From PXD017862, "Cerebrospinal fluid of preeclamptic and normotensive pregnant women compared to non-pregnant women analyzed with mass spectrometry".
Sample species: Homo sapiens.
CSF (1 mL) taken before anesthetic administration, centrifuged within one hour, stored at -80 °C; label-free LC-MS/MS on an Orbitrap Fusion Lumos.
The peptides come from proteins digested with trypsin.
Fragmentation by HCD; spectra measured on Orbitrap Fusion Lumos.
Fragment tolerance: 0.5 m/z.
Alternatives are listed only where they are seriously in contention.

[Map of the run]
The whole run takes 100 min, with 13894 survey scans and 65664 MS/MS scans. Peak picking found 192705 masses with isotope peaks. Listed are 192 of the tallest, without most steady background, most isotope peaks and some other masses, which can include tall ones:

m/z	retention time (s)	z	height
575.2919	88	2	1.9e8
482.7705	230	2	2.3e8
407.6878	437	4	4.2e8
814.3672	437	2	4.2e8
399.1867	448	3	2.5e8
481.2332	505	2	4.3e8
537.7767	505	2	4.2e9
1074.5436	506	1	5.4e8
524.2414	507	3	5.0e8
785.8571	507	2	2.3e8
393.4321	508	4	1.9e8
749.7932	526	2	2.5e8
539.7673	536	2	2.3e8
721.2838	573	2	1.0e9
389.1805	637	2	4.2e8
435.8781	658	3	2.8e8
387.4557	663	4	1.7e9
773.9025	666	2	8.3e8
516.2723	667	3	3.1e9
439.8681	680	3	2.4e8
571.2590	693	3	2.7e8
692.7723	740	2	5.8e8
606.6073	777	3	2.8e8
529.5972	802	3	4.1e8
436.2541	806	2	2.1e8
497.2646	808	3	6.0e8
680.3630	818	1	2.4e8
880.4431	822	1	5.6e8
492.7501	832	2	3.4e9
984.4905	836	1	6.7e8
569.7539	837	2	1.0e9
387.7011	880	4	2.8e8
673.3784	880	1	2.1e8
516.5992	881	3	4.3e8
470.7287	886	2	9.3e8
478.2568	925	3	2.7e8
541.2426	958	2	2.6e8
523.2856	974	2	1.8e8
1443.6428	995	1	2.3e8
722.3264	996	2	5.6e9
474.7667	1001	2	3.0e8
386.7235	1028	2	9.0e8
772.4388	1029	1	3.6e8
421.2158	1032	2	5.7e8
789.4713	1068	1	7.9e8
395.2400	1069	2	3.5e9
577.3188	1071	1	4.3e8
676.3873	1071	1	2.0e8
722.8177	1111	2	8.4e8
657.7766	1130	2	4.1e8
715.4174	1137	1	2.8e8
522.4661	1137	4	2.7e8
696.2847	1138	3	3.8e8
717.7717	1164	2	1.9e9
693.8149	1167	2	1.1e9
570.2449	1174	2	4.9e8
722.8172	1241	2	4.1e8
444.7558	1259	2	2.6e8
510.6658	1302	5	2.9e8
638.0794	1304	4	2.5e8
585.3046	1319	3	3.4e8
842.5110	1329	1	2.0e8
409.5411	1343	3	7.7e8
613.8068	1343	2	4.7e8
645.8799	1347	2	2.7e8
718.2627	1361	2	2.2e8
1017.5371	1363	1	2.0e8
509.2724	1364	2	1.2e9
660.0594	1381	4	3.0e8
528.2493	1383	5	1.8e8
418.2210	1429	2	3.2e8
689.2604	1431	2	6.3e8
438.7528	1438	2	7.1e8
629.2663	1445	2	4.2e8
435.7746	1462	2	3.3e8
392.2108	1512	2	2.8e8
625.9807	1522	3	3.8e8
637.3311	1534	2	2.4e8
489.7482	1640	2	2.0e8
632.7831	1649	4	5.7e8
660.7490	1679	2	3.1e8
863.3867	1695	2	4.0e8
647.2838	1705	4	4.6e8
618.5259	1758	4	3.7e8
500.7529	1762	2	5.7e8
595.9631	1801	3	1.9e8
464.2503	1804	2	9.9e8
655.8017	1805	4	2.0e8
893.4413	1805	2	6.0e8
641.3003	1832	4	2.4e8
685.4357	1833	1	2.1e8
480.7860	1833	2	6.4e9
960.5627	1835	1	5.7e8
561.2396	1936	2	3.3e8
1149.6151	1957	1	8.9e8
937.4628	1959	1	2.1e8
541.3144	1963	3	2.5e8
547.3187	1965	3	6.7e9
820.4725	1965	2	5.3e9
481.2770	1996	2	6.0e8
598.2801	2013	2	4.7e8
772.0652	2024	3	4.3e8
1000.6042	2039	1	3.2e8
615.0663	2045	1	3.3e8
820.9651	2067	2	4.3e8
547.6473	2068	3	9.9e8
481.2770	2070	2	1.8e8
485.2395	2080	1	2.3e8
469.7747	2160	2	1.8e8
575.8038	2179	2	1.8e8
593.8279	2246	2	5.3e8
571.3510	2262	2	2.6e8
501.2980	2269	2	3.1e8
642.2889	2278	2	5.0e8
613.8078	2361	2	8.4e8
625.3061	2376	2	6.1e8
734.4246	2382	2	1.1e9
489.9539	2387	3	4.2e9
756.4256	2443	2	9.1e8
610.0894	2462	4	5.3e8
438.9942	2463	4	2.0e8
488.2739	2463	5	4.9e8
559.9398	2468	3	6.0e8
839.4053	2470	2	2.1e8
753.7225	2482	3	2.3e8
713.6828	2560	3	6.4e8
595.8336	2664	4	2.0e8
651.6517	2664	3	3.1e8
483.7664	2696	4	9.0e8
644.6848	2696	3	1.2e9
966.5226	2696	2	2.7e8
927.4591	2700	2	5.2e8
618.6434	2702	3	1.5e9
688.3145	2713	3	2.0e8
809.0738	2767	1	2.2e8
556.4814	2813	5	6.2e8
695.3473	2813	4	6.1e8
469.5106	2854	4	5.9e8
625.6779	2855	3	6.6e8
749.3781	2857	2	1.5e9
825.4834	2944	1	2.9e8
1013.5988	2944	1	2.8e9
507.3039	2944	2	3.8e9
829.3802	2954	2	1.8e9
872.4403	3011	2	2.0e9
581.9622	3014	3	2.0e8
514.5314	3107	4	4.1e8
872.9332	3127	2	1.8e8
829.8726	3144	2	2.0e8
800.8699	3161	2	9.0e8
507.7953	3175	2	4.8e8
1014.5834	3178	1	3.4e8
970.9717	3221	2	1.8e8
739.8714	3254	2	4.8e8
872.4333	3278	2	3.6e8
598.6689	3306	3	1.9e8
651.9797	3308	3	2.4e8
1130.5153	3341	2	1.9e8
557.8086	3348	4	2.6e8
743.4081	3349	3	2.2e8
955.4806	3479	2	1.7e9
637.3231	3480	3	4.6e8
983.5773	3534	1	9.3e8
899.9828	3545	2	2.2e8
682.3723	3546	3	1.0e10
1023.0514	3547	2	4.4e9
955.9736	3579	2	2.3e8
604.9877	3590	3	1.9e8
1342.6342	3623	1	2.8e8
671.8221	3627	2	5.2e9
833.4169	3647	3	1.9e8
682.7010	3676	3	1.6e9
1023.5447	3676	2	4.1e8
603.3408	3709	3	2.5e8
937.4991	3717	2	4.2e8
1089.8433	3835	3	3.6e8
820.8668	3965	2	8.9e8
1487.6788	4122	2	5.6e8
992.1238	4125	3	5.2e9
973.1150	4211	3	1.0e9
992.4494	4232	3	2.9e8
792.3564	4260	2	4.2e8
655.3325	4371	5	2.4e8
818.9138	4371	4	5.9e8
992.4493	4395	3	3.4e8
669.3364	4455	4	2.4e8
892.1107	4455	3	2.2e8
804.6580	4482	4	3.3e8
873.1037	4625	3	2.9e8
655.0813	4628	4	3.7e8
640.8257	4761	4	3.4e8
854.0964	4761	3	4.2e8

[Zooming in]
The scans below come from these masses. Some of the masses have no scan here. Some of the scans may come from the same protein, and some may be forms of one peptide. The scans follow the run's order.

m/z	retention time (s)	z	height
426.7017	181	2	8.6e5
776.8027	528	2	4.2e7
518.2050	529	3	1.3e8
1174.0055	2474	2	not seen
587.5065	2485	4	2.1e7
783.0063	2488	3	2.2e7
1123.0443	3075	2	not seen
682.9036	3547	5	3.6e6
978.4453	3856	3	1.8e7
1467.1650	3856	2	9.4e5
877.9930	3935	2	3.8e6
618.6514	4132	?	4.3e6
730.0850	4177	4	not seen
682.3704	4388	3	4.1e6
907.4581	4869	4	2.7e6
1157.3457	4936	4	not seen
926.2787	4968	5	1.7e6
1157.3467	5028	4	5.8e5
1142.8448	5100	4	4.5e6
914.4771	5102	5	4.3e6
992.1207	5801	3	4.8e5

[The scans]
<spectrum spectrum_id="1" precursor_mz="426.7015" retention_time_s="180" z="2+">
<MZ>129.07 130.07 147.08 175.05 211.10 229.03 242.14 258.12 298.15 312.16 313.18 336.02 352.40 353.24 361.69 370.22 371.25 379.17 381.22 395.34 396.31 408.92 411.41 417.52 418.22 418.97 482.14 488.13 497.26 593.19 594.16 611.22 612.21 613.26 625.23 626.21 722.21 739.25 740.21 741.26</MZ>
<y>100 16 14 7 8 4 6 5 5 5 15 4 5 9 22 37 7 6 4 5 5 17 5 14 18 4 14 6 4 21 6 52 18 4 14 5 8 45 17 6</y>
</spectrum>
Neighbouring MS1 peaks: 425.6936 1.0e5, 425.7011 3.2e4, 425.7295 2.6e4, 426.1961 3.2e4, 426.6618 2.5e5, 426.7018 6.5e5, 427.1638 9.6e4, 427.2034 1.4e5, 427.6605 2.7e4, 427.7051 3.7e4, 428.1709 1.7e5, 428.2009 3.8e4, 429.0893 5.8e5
Peptide: LKECCEK
Probability: 80%
Competing matches: IKECCEK (15%)
From: Albumin (ALB, P02768) (or a close relative)
What each peak is for the first candidate: 129.07 is y1-H2O; 147.08 is y1; 242.14 is b2; 258.12 is y2-H2O; 353.24 is b3-H2O; 370.22 is y6 2+; 379.17 is y3; 417.52 is prec-H2O 2+; 482.14 is y4; 593.19 is y5-H2O; 611.22 is y5; 612.21 is y5 M+1; 722.21 is y6-NH3; 739.25 is y6; 740.21 is y6 M+1

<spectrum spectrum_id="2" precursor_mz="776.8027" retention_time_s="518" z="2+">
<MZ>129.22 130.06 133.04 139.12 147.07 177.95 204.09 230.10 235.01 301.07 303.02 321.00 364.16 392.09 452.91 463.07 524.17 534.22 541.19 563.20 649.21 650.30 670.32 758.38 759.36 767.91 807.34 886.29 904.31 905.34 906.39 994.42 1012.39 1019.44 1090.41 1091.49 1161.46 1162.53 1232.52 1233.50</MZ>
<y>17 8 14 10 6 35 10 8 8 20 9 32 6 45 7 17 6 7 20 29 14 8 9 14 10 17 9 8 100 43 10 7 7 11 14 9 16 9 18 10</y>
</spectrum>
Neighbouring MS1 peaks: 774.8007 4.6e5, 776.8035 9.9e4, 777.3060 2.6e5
Peptide: C(cam)C(cam)AAADPHEC(cam)YAK
Probability: 99%
From: Albumin (ALB, P02768)
What each peak is: 133.04 is a1; 147.07 is y1; 303.02 is b2-H2O; 321.00 is b2; 392.09 is b3; 452.91 is y7 2+; 463.07 is b4; 524.17 is y4-NH3; 534.22 is b5; 541.19 is y4; 649.21 is b6; 650.30 is b6 M+1; 670.32 is y5; 767.91 is prec-H2O 2+; 807.34 is y6; 886.29 is y7-H2O; 904.31 is y7; 905.34 is y7 M+1; 994.42 is b9-H2O; 1012.39 is b9; 1019.44 is y8; 1090.41 is y9; 1091.49 is y9 M+1; 1161.46 is y10; 1162.53 is y10 M+1; 1232.52 is y11; 1233.50 is y11 M+1

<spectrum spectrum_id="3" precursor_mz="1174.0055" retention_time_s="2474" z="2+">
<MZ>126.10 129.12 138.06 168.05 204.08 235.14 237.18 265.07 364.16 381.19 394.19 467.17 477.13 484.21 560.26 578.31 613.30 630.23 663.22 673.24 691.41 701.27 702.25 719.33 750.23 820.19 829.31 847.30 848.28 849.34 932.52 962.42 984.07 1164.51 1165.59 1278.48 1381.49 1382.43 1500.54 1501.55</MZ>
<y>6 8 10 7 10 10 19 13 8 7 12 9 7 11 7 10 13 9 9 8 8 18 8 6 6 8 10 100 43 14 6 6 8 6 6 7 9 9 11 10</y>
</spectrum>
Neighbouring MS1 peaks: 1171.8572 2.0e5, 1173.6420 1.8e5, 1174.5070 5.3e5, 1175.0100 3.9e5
Peptide: TYETTLEKCCAAADPHECYAK
Probability: 99%
From: Albumin (ALB, P02768)
What each peak is: 129.12 is y1-H2O; 237.18 is a2; 265.07 is b2; 364.16 is y3-NH3; 381.19 is y3; 394.19 is b3; 467.17 is a4 or y4-NH3; 477.13 is b4-H2O; 484.21 is y4; 578.31 is b5-H2O or b10-NH3 2+; 613.30 is y5; 750.23 is y6; 820.19 is b7-H2O or y15 2+; 829.31 is y7-H2O; 847.30 is y7; 848.28 is y7 M+1; 932.52 is b17 2+; 962.42 is y8; 984.07 is b18 2+; 1278.48 is y12; 1381.49 is y13; 1382.43 is y13 M+1; 1500.54 is b14; 1501.55 is b14 M+1

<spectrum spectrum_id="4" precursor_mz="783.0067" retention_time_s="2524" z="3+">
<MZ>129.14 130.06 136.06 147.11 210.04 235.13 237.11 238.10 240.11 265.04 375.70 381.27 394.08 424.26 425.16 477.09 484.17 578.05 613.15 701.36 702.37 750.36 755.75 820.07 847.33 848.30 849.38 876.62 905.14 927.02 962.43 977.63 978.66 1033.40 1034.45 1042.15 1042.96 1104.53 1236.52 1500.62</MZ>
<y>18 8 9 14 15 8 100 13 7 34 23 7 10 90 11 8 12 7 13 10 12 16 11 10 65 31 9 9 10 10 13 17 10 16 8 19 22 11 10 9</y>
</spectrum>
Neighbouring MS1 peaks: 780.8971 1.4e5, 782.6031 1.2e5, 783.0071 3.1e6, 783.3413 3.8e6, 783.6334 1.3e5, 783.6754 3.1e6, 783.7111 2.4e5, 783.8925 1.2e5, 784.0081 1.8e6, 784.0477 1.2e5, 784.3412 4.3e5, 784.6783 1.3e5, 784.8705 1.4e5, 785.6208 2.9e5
The same neutral mass as scan 3, at another charge. Recurring here: that scan's b3, b14, y3, y4, y5, y6, y7 and y8.
Peptide: TYETTLEKCCAAADPHECYAK
Probability: 99%
From: Albumin (ALB, P02768)
What each peak is: 129.14 is y1-H2O; 136.06 is imm Y; 147.11 is y1; 237.11 is a2; 265.04 is b2; 375.70 is y6 2+; 381.27 is y3; 394.08 is b3; 424.26 is y7 2+; 477.09 is b4-H2O; 484.17 is y4; 613.15 is y5; 750.36 is y6; 755.75 is y14 2+; 820.07 is y15 2+; 847.33 is y7; 848.30 is y7 M+1; 876.62 is y16 2+; 927.02 is y17 2+; 962.43 is y8; 977.63 is y18 2+; 1033.40 is y9; 1034.45 is y9 M+1; 1042.15 is y19 2+; 1104.53 is y10; 1500.62 is b14

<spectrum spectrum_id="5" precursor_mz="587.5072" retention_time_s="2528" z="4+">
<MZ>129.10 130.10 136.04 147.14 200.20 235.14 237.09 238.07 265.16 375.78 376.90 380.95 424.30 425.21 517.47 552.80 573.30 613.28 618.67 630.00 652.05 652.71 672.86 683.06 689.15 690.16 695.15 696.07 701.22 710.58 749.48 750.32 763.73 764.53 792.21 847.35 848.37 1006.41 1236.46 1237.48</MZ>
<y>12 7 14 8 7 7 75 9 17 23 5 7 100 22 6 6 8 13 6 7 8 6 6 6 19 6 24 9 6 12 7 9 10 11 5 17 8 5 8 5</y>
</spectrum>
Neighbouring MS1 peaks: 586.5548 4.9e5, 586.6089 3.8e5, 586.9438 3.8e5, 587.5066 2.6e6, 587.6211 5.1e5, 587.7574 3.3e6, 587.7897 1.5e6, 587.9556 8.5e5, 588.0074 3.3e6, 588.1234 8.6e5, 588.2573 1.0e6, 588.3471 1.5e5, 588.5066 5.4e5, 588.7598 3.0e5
The same neutral mass as scan 4, at another charge and at about the same time. Shared peaks include that scan's b2, y1, y5, y6, y6 2+, y7 and y7 2+.
Peptide: TYETTLEKCCAAADPHECYAK
Probability: 99%
From: Albumin (ALB, P02768)
What each peak is: 129.10 is y1-H2O; 136.04 is imm Y; 147.14 is y1; 200.20 is y2-H2O; 237.09 is a2; 265.16 is b2; 375.78 is y6 2+; 424.30 is y7 2+; 517.47 is y9 2+; 552.80 is y10 2+; 613.28 is y5; 652.05 is y18 3+; 695.15 is y19 3+; 749.48 is y20 3+; 750.32 is y6; 847.35 is y7; 848.37 is y7 M+1

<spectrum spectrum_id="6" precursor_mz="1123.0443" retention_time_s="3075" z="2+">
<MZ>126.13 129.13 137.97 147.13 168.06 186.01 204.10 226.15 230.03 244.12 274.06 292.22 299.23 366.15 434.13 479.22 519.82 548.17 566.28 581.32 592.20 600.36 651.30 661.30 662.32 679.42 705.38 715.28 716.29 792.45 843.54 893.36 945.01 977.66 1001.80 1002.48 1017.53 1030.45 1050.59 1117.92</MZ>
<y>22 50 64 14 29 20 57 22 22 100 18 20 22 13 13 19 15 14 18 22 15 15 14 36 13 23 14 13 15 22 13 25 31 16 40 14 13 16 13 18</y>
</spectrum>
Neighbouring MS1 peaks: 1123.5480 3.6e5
Peptide: YKAAFTECCQAADKAACLLPK
Probability: 90%
From: Albumin (ALB, P02768)
What each peak is: 129.13 is y1-H2O; 147.13 is y1; 226.15 is y2-H2O; 244.12 is y2; 274.06 is b2-H2O; 292.22 is b2; 434.13 is b4; 581.32 is b5; 715.28 is y7; 843.54 is y8; 945.01 is b18 2+; 977.66 is y19 2+; 1001.80 is b19 2+; 1017.53 is b9

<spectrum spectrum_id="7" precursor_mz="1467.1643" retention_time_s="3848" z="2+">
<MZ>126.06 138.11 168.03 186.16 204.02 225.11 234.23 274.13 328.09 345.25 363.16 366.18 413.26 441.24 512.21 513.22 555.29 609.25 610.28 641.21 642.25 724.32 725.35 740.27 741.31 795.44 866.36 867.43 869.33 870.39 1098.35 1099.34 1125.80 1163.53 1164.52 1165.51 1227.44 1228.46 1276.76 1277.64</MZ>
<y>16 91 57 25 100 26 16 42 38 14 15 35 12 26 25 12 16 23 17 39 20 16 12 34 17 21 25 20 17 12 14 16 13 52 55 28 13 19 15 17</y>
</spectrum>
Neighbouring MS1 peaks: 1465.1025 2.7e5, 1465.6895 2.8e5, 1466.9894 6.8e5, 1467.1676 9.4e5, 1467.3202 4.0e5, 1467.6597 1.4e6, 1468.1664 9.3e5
Peptide: SHCIAEVENDEM(ox)PADLPSLAADFVESK
Probability: 95%
From: Albumin (ALB, P02768)
What each peak is: 225.11 is b2; 234.23 is y2; 328.09 is b3; 363.16 is y3; 441.24 is b4; 512.21 is b5; 609.25 is y5; 641.21 is b6; 642.25 is b6 M+1; 724.32 is y6; 740.27 is b7; 741.31 is b7 M+1; 795.44 is y7; 866.36 is y8; 869.33 is b8; 1098.35 is b10; 1163.53 is y11; 1227.44 is b11; 1276.76 is y12

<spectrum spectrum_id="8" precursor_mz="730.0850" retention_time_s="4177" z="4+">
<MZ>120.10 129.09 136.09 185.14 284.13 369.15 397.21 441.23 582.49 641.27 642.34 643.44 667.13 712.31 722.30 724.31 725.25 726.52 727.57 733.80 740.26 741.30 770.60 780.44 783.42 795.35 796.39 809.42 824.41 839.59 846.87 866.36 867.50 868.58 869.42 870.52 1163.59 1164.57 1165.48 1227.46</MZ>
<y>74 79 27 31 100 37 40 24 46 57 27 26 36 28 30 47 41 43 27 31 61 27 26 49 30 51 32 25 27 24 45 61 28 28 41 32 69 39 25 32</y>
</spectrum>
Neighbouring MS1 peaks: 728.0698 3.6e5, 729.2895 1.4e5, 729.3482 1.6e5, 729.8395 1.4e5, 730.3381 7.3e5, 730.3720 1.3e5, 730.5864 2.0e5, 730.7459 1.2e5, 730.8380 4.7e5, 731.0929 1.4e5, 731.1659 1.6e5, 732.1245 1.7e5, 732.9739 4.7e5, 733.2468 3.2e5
Against scan 7, this peptide measures about 16.00 Da lighter. Shared peaks include that scan's b6, b7, b8, b11, y6, y7, y8 and y11.
Peptide: SHCIAEVENDEMPADLPSLAADFVESK
Probability: 90%
From: Albumin (ALB, P02768)
What each peak is: 120.10 is imm F; 129.09 is y1-H2O; 441.23 is b4; 582.49 is y11 2+; 641.27 is b6; 642.34 is b6 M+1; 712.31 is a7; 722.30 is b7-H2O; 724.31 is y6; 740.26 is b7; 741.30 is b7 M+1; 780.44 is y15 2+; 795.35 is y7; 796.39 is y7 M+1; 866.36 is y8; 867.50 is y8 M+1; 869.42 is b8; 1163.59 is y11; 1164.57 is y11 M+1; 1227.46 is b11

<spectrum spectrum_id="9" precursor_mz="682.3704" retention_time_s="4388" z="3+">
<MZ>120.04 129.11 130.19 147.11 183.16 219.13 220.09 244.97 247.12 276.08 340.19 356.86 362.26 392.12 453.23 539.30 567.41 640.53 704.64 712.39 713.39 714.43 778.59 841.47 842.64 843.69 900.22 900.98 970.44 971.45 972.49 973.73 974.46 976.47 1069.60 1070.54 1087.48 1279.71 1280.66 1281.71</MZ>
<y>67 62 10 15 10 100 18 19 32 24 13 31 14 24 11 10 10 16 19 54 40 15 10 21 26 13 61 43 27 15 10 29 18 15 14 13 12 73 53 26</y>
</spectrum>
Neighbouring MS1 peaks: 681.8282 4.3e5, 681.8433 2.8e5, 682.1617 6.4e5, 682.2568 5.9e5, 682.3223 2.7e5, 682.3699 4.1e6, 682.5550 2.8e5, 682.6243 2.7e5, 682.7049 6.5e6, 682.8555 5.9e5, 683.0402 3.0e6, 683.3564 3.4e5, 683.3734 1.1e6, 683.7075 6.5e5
Peptide: VFDEFKPLVEEPQNLIK
Probability: 99%
From: Albumin (ALB, P02768)
What each peak is: 120.04 is imm F; 129.11 is y1-H2O; 147.11 is y1; 219.13 is a2; 247.12 is b2; 356.86 is y6 2+; 362.26 is b3; 640.53 is y11 2+; 704.64 is y12 2+; 712.39 is y6; 841.47 is y7; 842.64 is y14 2+; 900.22 is y15 2+; 970.44 is y8; 971.45 is y8 M+1; 973.73 is y16 2+; 976.47 is b8; 1069.60 is y9; 1279.71 is y11; 1280.66 is y11 M+1

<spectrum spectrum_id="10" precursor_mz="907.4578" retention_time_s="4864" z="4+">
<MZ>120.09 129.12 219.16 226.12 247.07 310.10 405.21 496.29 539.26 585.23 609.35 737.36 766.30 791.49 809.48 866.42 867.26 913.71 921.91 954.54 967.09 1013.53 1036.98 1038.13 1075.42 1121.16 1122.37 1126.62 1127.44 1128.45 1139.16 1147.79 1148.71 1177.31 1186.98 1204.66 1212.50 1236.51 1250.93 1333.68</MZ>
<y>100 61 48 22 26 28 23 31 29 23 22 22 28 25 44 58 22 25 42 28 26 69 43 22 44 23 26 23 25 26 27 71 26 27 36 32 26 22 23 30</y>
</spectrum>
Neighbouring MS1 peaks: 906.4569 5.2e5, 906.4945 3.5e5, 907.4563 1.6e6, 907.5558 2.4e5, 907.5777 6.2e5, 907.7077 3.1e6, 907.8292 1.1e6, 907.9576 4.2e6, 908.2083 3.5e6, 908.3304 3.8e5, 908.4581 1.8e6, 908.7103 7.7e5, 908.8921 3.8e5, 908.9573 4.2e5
Peptide: VFDEFKPLVEEPQNLIKQNCELFEQLGEYK
Probability: 90%
From: Albumin (ALB, P02768)
What each peak is: 120.09 is imm F; 129.12 is y1-H2O; 219.16 is a2; 247.07 is b2; 310.10 is y2; 496.29 is y4; 609.35 is y5; 737.36 is y6; 766.30 is b6; 791.49 is b20 3+; 866.42 is y7; 867.26 is y7 M+1; 921.91 is y15 2+; 954.54 is y24 3+; 1013.53 is y8; 1075.42 is b9; 1126.62 is y9; 1147.79 is y19 2+; 1186.98 is b20 2+; 1204.66 is b10; 1212.50 is y20 2+; 1250.93 is b21 2+; 1333.68 is b11

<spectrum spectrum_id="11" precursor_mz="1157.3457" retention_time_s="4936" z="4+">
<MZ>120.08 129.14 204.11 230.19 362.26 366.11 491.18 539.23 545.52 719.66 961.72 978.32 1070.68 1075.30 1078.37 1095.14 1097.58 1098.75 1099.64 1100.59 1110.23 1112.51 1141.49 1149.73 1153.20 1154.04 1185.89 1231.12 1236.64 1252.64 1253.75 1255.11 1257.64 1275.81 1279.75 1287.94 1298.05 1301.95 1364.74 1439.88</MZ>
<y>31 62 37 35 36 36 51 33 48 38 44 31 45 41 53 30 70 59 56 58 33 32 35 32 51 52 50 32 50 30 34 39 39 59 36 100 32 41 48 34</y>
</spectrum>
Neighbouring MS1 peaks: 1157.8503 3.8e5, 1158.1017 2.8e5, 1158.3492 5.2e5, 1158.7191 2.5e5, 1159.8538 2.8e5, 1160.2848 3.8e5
Peptide: VFDEFKPLVEEPQNLIKQNC(cam)ELFEQLGEYKFQ(deam)NALLVR
Probability: 50%
Competing matches: VFDEFKPLVEEPQNLIKQNC(cam)ELFEQLGEYKFQN(deam)ALLVR (35%)
From: Albumin (ALB, P02768), if the peptide is right
What each peak is for the first candidate: 120.08 is imm F; 362.26 is b3; 491.18 is b4; 545.52 is y9 2+; 961.72 is y8; 1078.37 is b18 2+; 1153.20 is prec-H2O 4+; 1236.64 is y20 2+; 1252.64 is y10; 1279.75 is b21 2+; 1287.94 is y32 3+; 1364.74 is y22 2+

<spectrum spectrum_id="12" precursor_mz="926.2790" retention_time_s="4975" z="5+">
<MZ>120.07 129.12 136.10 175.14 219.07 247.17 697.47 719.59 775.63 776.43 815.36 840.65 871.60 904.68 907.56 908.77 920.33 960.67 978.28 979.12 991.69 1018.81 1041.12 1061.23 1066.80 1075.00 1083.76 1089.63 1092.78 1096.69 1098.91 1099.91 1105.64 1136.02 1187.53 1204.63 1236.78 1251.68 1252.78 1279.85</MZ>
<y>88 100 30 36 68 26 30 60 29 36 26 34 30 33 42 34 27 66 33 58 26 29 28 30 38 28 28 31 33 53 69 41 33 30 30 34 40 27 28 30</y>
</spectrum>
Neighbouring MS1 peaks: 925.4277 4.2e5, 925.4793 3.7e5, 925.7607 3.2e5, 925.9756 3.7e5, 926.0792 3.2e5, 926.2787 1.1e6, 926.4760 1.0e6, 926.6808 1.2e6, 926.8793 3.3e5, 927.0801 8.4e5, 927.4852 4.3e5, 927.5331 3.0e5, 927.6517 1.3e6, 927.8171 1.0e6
Peptide: VFDEFKPLVEEPQNLIKQNC(cam)ELFEQLGEYKFQ(deam)NALLVR isolated at M+1
Probability: 70%
Competing matches: VFDEFKPLVEEPQNLIKQ(deam)NC(cam)ELFEQLGEYKFQNALLVR isolated at M+1 (15%)
From: Albumin (ALB, P02768)
What each peak is for the first candidate: 120.07 is imm F; 136.10 is imm Y; 175.14 is y1; 219.07 is a2; 247.17 is b2; 776.43 is y13 2+; 840.65 is y14 2+; 1089.63 is y9; 1098.91 is y27 3+; 1136.02 is y28-H2O 3+ or y28-NH3 3+; 1187.53 is b10-NH3; 1204.63 is b10; 1236.78 is y20 2+; 1252.78 is y10; 1279.85 is b21 2+

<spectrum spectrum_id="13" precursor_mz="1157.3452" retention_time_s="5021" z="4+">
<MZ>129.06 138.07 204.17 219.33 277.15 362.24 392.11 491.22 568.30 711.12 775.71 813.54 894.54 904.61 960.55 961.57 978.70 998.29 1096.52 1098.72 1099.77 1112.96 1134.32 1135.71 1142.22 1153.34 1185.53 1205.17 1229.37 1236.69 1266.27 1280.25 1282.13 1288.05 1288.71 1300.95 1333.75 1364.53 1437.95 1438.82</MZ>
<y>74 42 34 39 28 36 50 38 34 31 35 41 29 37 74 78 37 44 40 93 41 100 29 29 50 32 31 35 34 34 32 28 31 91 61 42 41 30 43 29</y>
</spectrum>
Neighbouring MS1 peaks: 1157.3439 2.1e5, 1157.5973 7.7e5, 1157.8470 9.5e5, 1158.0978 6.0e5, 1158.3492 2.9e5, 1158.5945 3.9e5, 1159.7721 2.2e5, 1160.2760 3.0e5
Peptide: VFDEFKPLVEEPQNLIKQN(deam)C(cam)ELFEQLGEYKFQNALLVR
Probability: 45%
Competing matches: VFDEFKPLVEEPQNLIKQNC(cam)ELFEQ(deam)LGEYKFQNALLVR (20%); VFDEFKPLVEEPQNLIKQ(deam)NC(cam)ELFEQLGEYKFQNALLVR (10%)
From: Albumin (ALB, P02768), if the peptide is right
What each peak is for the first candidate: 219.33 is a2; 362.24 is b3; 491.22 is b4; 813.54 is y7; 960.55 is y8; 1098.72 is y27 3+; 1135.71 is b19 2+; 1236.69 is y20 2+; 1280.25 is b21 2+; 1288.05 is y32 3+; 1300.95 is y21 2+; 1333.75 is b11; 1364.53 is y22 2+; 1437.95 is y12; 1438.82 is y12 M+1

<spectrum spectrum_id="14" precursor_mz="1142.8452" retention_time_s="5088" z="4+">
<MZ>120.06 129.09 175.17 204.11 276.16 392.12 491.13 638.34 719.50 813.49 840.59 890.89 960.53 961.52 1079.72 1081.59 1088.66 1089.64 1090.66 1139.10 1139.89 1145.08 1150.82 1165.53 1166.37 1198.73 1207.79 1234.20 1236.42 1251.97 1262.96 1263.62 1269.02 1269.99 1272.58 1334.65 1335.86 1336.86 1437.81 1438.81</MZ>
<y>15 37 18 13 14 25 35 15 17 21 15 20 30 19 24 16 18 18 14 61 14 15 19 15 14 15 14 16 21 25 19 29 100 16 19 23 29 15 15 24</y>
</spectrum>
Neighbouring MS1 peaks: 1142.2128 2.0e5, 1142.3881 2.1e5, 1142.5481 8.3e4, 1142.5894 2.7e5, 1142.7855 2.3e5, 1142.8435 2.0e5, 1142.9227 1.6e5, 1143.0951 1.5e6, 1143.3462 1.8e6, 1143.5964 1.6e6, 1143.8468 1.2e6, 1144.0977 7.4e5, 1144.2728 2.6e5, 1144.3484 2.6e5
Peptide: VFDEFKPLVEEPQNLIKQNCELFEQLGEYKFQNALLVR
Probability: 90%
From: Albumin (ALB, P02768)
What each peak is: 120.06 is imm F; 175.17 is y1; 491.13 is b4; 638.34 is b5; 719.50 is y12 2+; 813.49 is y7; 890.89 is y22 3+; 960.53 is y8; 961.52 is y8 M+1; 1088.66 is y9; 1150.82 is y19 2+; 1165.53 is y29 3+; 1198.73 is y20-H2O 2+ or y30 3+; 1207.79 is y20 2+; 1335.86 is y22 2+; 1437.81 is y12

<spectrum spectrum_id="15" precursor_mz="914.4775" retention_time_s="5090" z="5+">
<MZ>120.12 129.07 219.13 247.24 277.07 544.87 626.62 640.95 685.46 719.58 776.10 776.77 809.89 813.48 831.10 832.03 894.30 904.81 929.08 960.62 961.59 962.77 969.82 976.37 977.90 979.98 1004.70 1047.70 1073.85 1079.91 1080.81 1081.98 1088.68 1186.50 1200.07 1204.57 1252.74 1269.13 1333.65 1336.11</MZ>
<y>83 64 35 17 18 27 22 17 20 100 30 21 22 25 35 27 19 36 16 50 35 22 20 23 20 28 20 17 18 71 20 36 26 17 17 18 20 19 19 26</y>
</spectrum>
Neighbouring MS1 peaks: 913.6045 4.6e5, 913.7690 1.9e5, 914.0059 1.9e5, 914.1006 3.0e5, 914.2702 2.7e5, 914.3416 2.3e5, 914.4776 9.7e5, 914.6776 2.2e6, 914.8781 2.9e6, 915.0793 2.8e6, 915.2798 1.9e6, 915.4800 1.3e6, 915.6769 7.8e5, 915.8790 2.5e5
Same neutral mass as scan 14, at another charge and at about the same time. The peaks in common include scan 14's y7, y8, y9, y12 2+ and y22 2+.
Peptide: VFDEFKPLVEEPQNLIKQNCELFEQLGEYKFQNALLVR
Probability: 90%
From: Albumin (ALB, P02768)
What each peak is: 120.12 is imm F; 219.13 is a2; 247.24 is b2; 544.87 is y9 2+; 626.62 is y10 2+; 685.46 is y6; 719.58 is y12 2+; 776.10 is y13 2+; 813.48 is y7; 904.81 is y15 2+; 960.62 is y8; 961.59 is y8 M+1; 976.37 is b8; 977.90 is y16 2+; 1088.68 is y9; 1186.50 is b20 2+ or b10-H2O; 1204.57 is b10; 1252.74 is b31 3+; 1333.65 is b11; 1336.11 is y22 2+

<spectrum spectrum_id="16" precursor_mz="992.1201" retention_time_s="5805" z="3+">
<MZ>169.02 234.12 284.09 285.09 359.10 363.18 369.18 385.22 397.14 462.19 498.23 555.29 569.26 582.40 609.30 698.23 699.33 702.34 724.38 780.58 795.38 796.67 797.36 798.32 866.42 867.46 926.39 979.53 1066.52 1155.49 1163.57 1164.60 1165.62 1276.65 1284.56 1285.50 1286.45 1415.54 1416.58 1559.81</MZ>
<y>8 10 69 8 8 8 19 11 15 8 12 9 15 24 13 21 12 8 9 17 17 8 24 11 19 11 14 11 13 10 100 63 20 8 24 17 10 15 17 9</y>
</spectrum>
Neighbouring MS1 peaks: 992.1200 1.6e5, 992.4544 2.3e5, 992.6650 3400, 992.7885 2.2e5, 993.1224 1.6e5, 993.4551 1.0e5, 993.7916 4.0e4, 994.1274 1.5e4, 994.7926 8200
Against scan 8, this peptide measures about 57.03 Da heavier. Recurring here: scan 8's y6, y7, y8, y11, y11 2+ and y15 2+. Moved by the same mass: scan 8's b4 to 498.23, b6 to 698.23, b7 to 797.36, b8 to 926.39, b11 to 1284.56.
Peptide: SHC(cam)IAEVENDEMPADLPSLAADFVESK
Probability: 99%
From: Albumin (ALB, P02768)
What each peak is: 234.12 is y2; 363.18 is y3; 385.22 is b3; 462.19 is y4; 498.23 is b4; 569.26 is b5; 582.40 is y11 2+; 609.30 is y5; 698.23 is b6; 699.33 is b6 M+1; 724.38 is y6; 780.58 is y15 2+; 795.38 is y7; 797.36 is b7; 798.32 is b7 M+1; 866.42 is y8; 867.46 is y8 M+1; 926.39 is b8; 979.53 is y9; 1066.52 is y10; 1155.49 is b10; 1163.57 is y11; 1164.60 is y11 M+1; 1276.65 is y12; 1284.56 is b11; 1285.50 is b11 M+1; 1415.54 is b12; 1559.81 is y15

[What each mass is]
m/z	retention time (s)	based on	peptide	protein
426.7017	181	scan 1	LKECCEK (I or L uncertain)	ALB (or a close relative)
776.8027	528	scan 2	C(cam)C(cam)AAADPHEC(cam)YAK	ALB
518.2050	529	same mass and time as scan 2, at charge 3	C(cam)C(cam)AAADPHEC(cam)YAK	ALB
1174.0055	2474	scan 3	TYETTLEKCCAAADPHECYAK	ALB
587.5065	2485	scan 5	TYETTLEKCCAAADPHECYAK	ALB
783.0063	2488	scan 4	TYETTLEKCCAAADPHECYAK	ALB
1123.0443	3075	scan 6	YKAAFTECCQAADKAACLLPK	ALB
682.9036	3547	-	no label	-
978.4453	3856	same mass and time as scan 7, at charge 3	SHCIAEVENDEM(ox)PADLPSLAADFVESK	ALB
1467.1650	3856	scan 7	SHCIAEVENDEM(ox)PADLPSLAADFVESK	ALB
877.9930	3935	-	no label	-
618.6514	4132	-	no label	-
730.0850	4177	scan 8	SHCIAEVENDEMPADLPSLAADFVESK	ALB
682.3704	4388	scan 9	VFDEFKPLVEEPQNLIK	ALB
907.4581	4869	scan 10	VFDEFKPLVEEPQNLIKQNCELFEQLGEYK	ALB
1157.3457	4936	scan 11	VFDEFKPLVEEPQNLIKQNC(cam)ELFEQLGEYKFQ(deam)NALLVR (only a guess)	ALB, if the peptide is right
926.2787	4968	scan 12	VFDEFKPLVEEPQNLIKQNC(cam)ELFEQLGEYKFQ(deam)NALLVR isolated at M+1 (uncertain)	ALB
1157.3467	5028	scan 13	VFDEFKPLVEEPQNLIKQN(deam)C(cam)ELFEQLGEYKFQNALLVR (only a guess)	ALB, if the peptide is right
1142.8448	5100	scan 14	VFDEFKPLVEEPQNLIKQNCELFEQLGEYKFQNALLVR	ALB
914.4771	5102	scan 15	VFDEFKPLVEEPQNLIKQNCELFEQLGEYKFQNALLVR	ALB
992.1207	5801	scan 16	SHC(cam)IAEVENDEMPADLPSLAADFVESK	ALB

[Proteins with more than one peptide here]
- Scans 1, 2, 3, 4, 5, 6, 7, 8, 9, 10, 12, 14, 15 and 16: 8 peptides of Albumin (ALB, P02768). These scans cover residues 185-205, 299-305, 311-337 and 376-434 of its 609 residues. 1 of the peptides could also come from a close relative. Scans 11 and 13 may belong here too.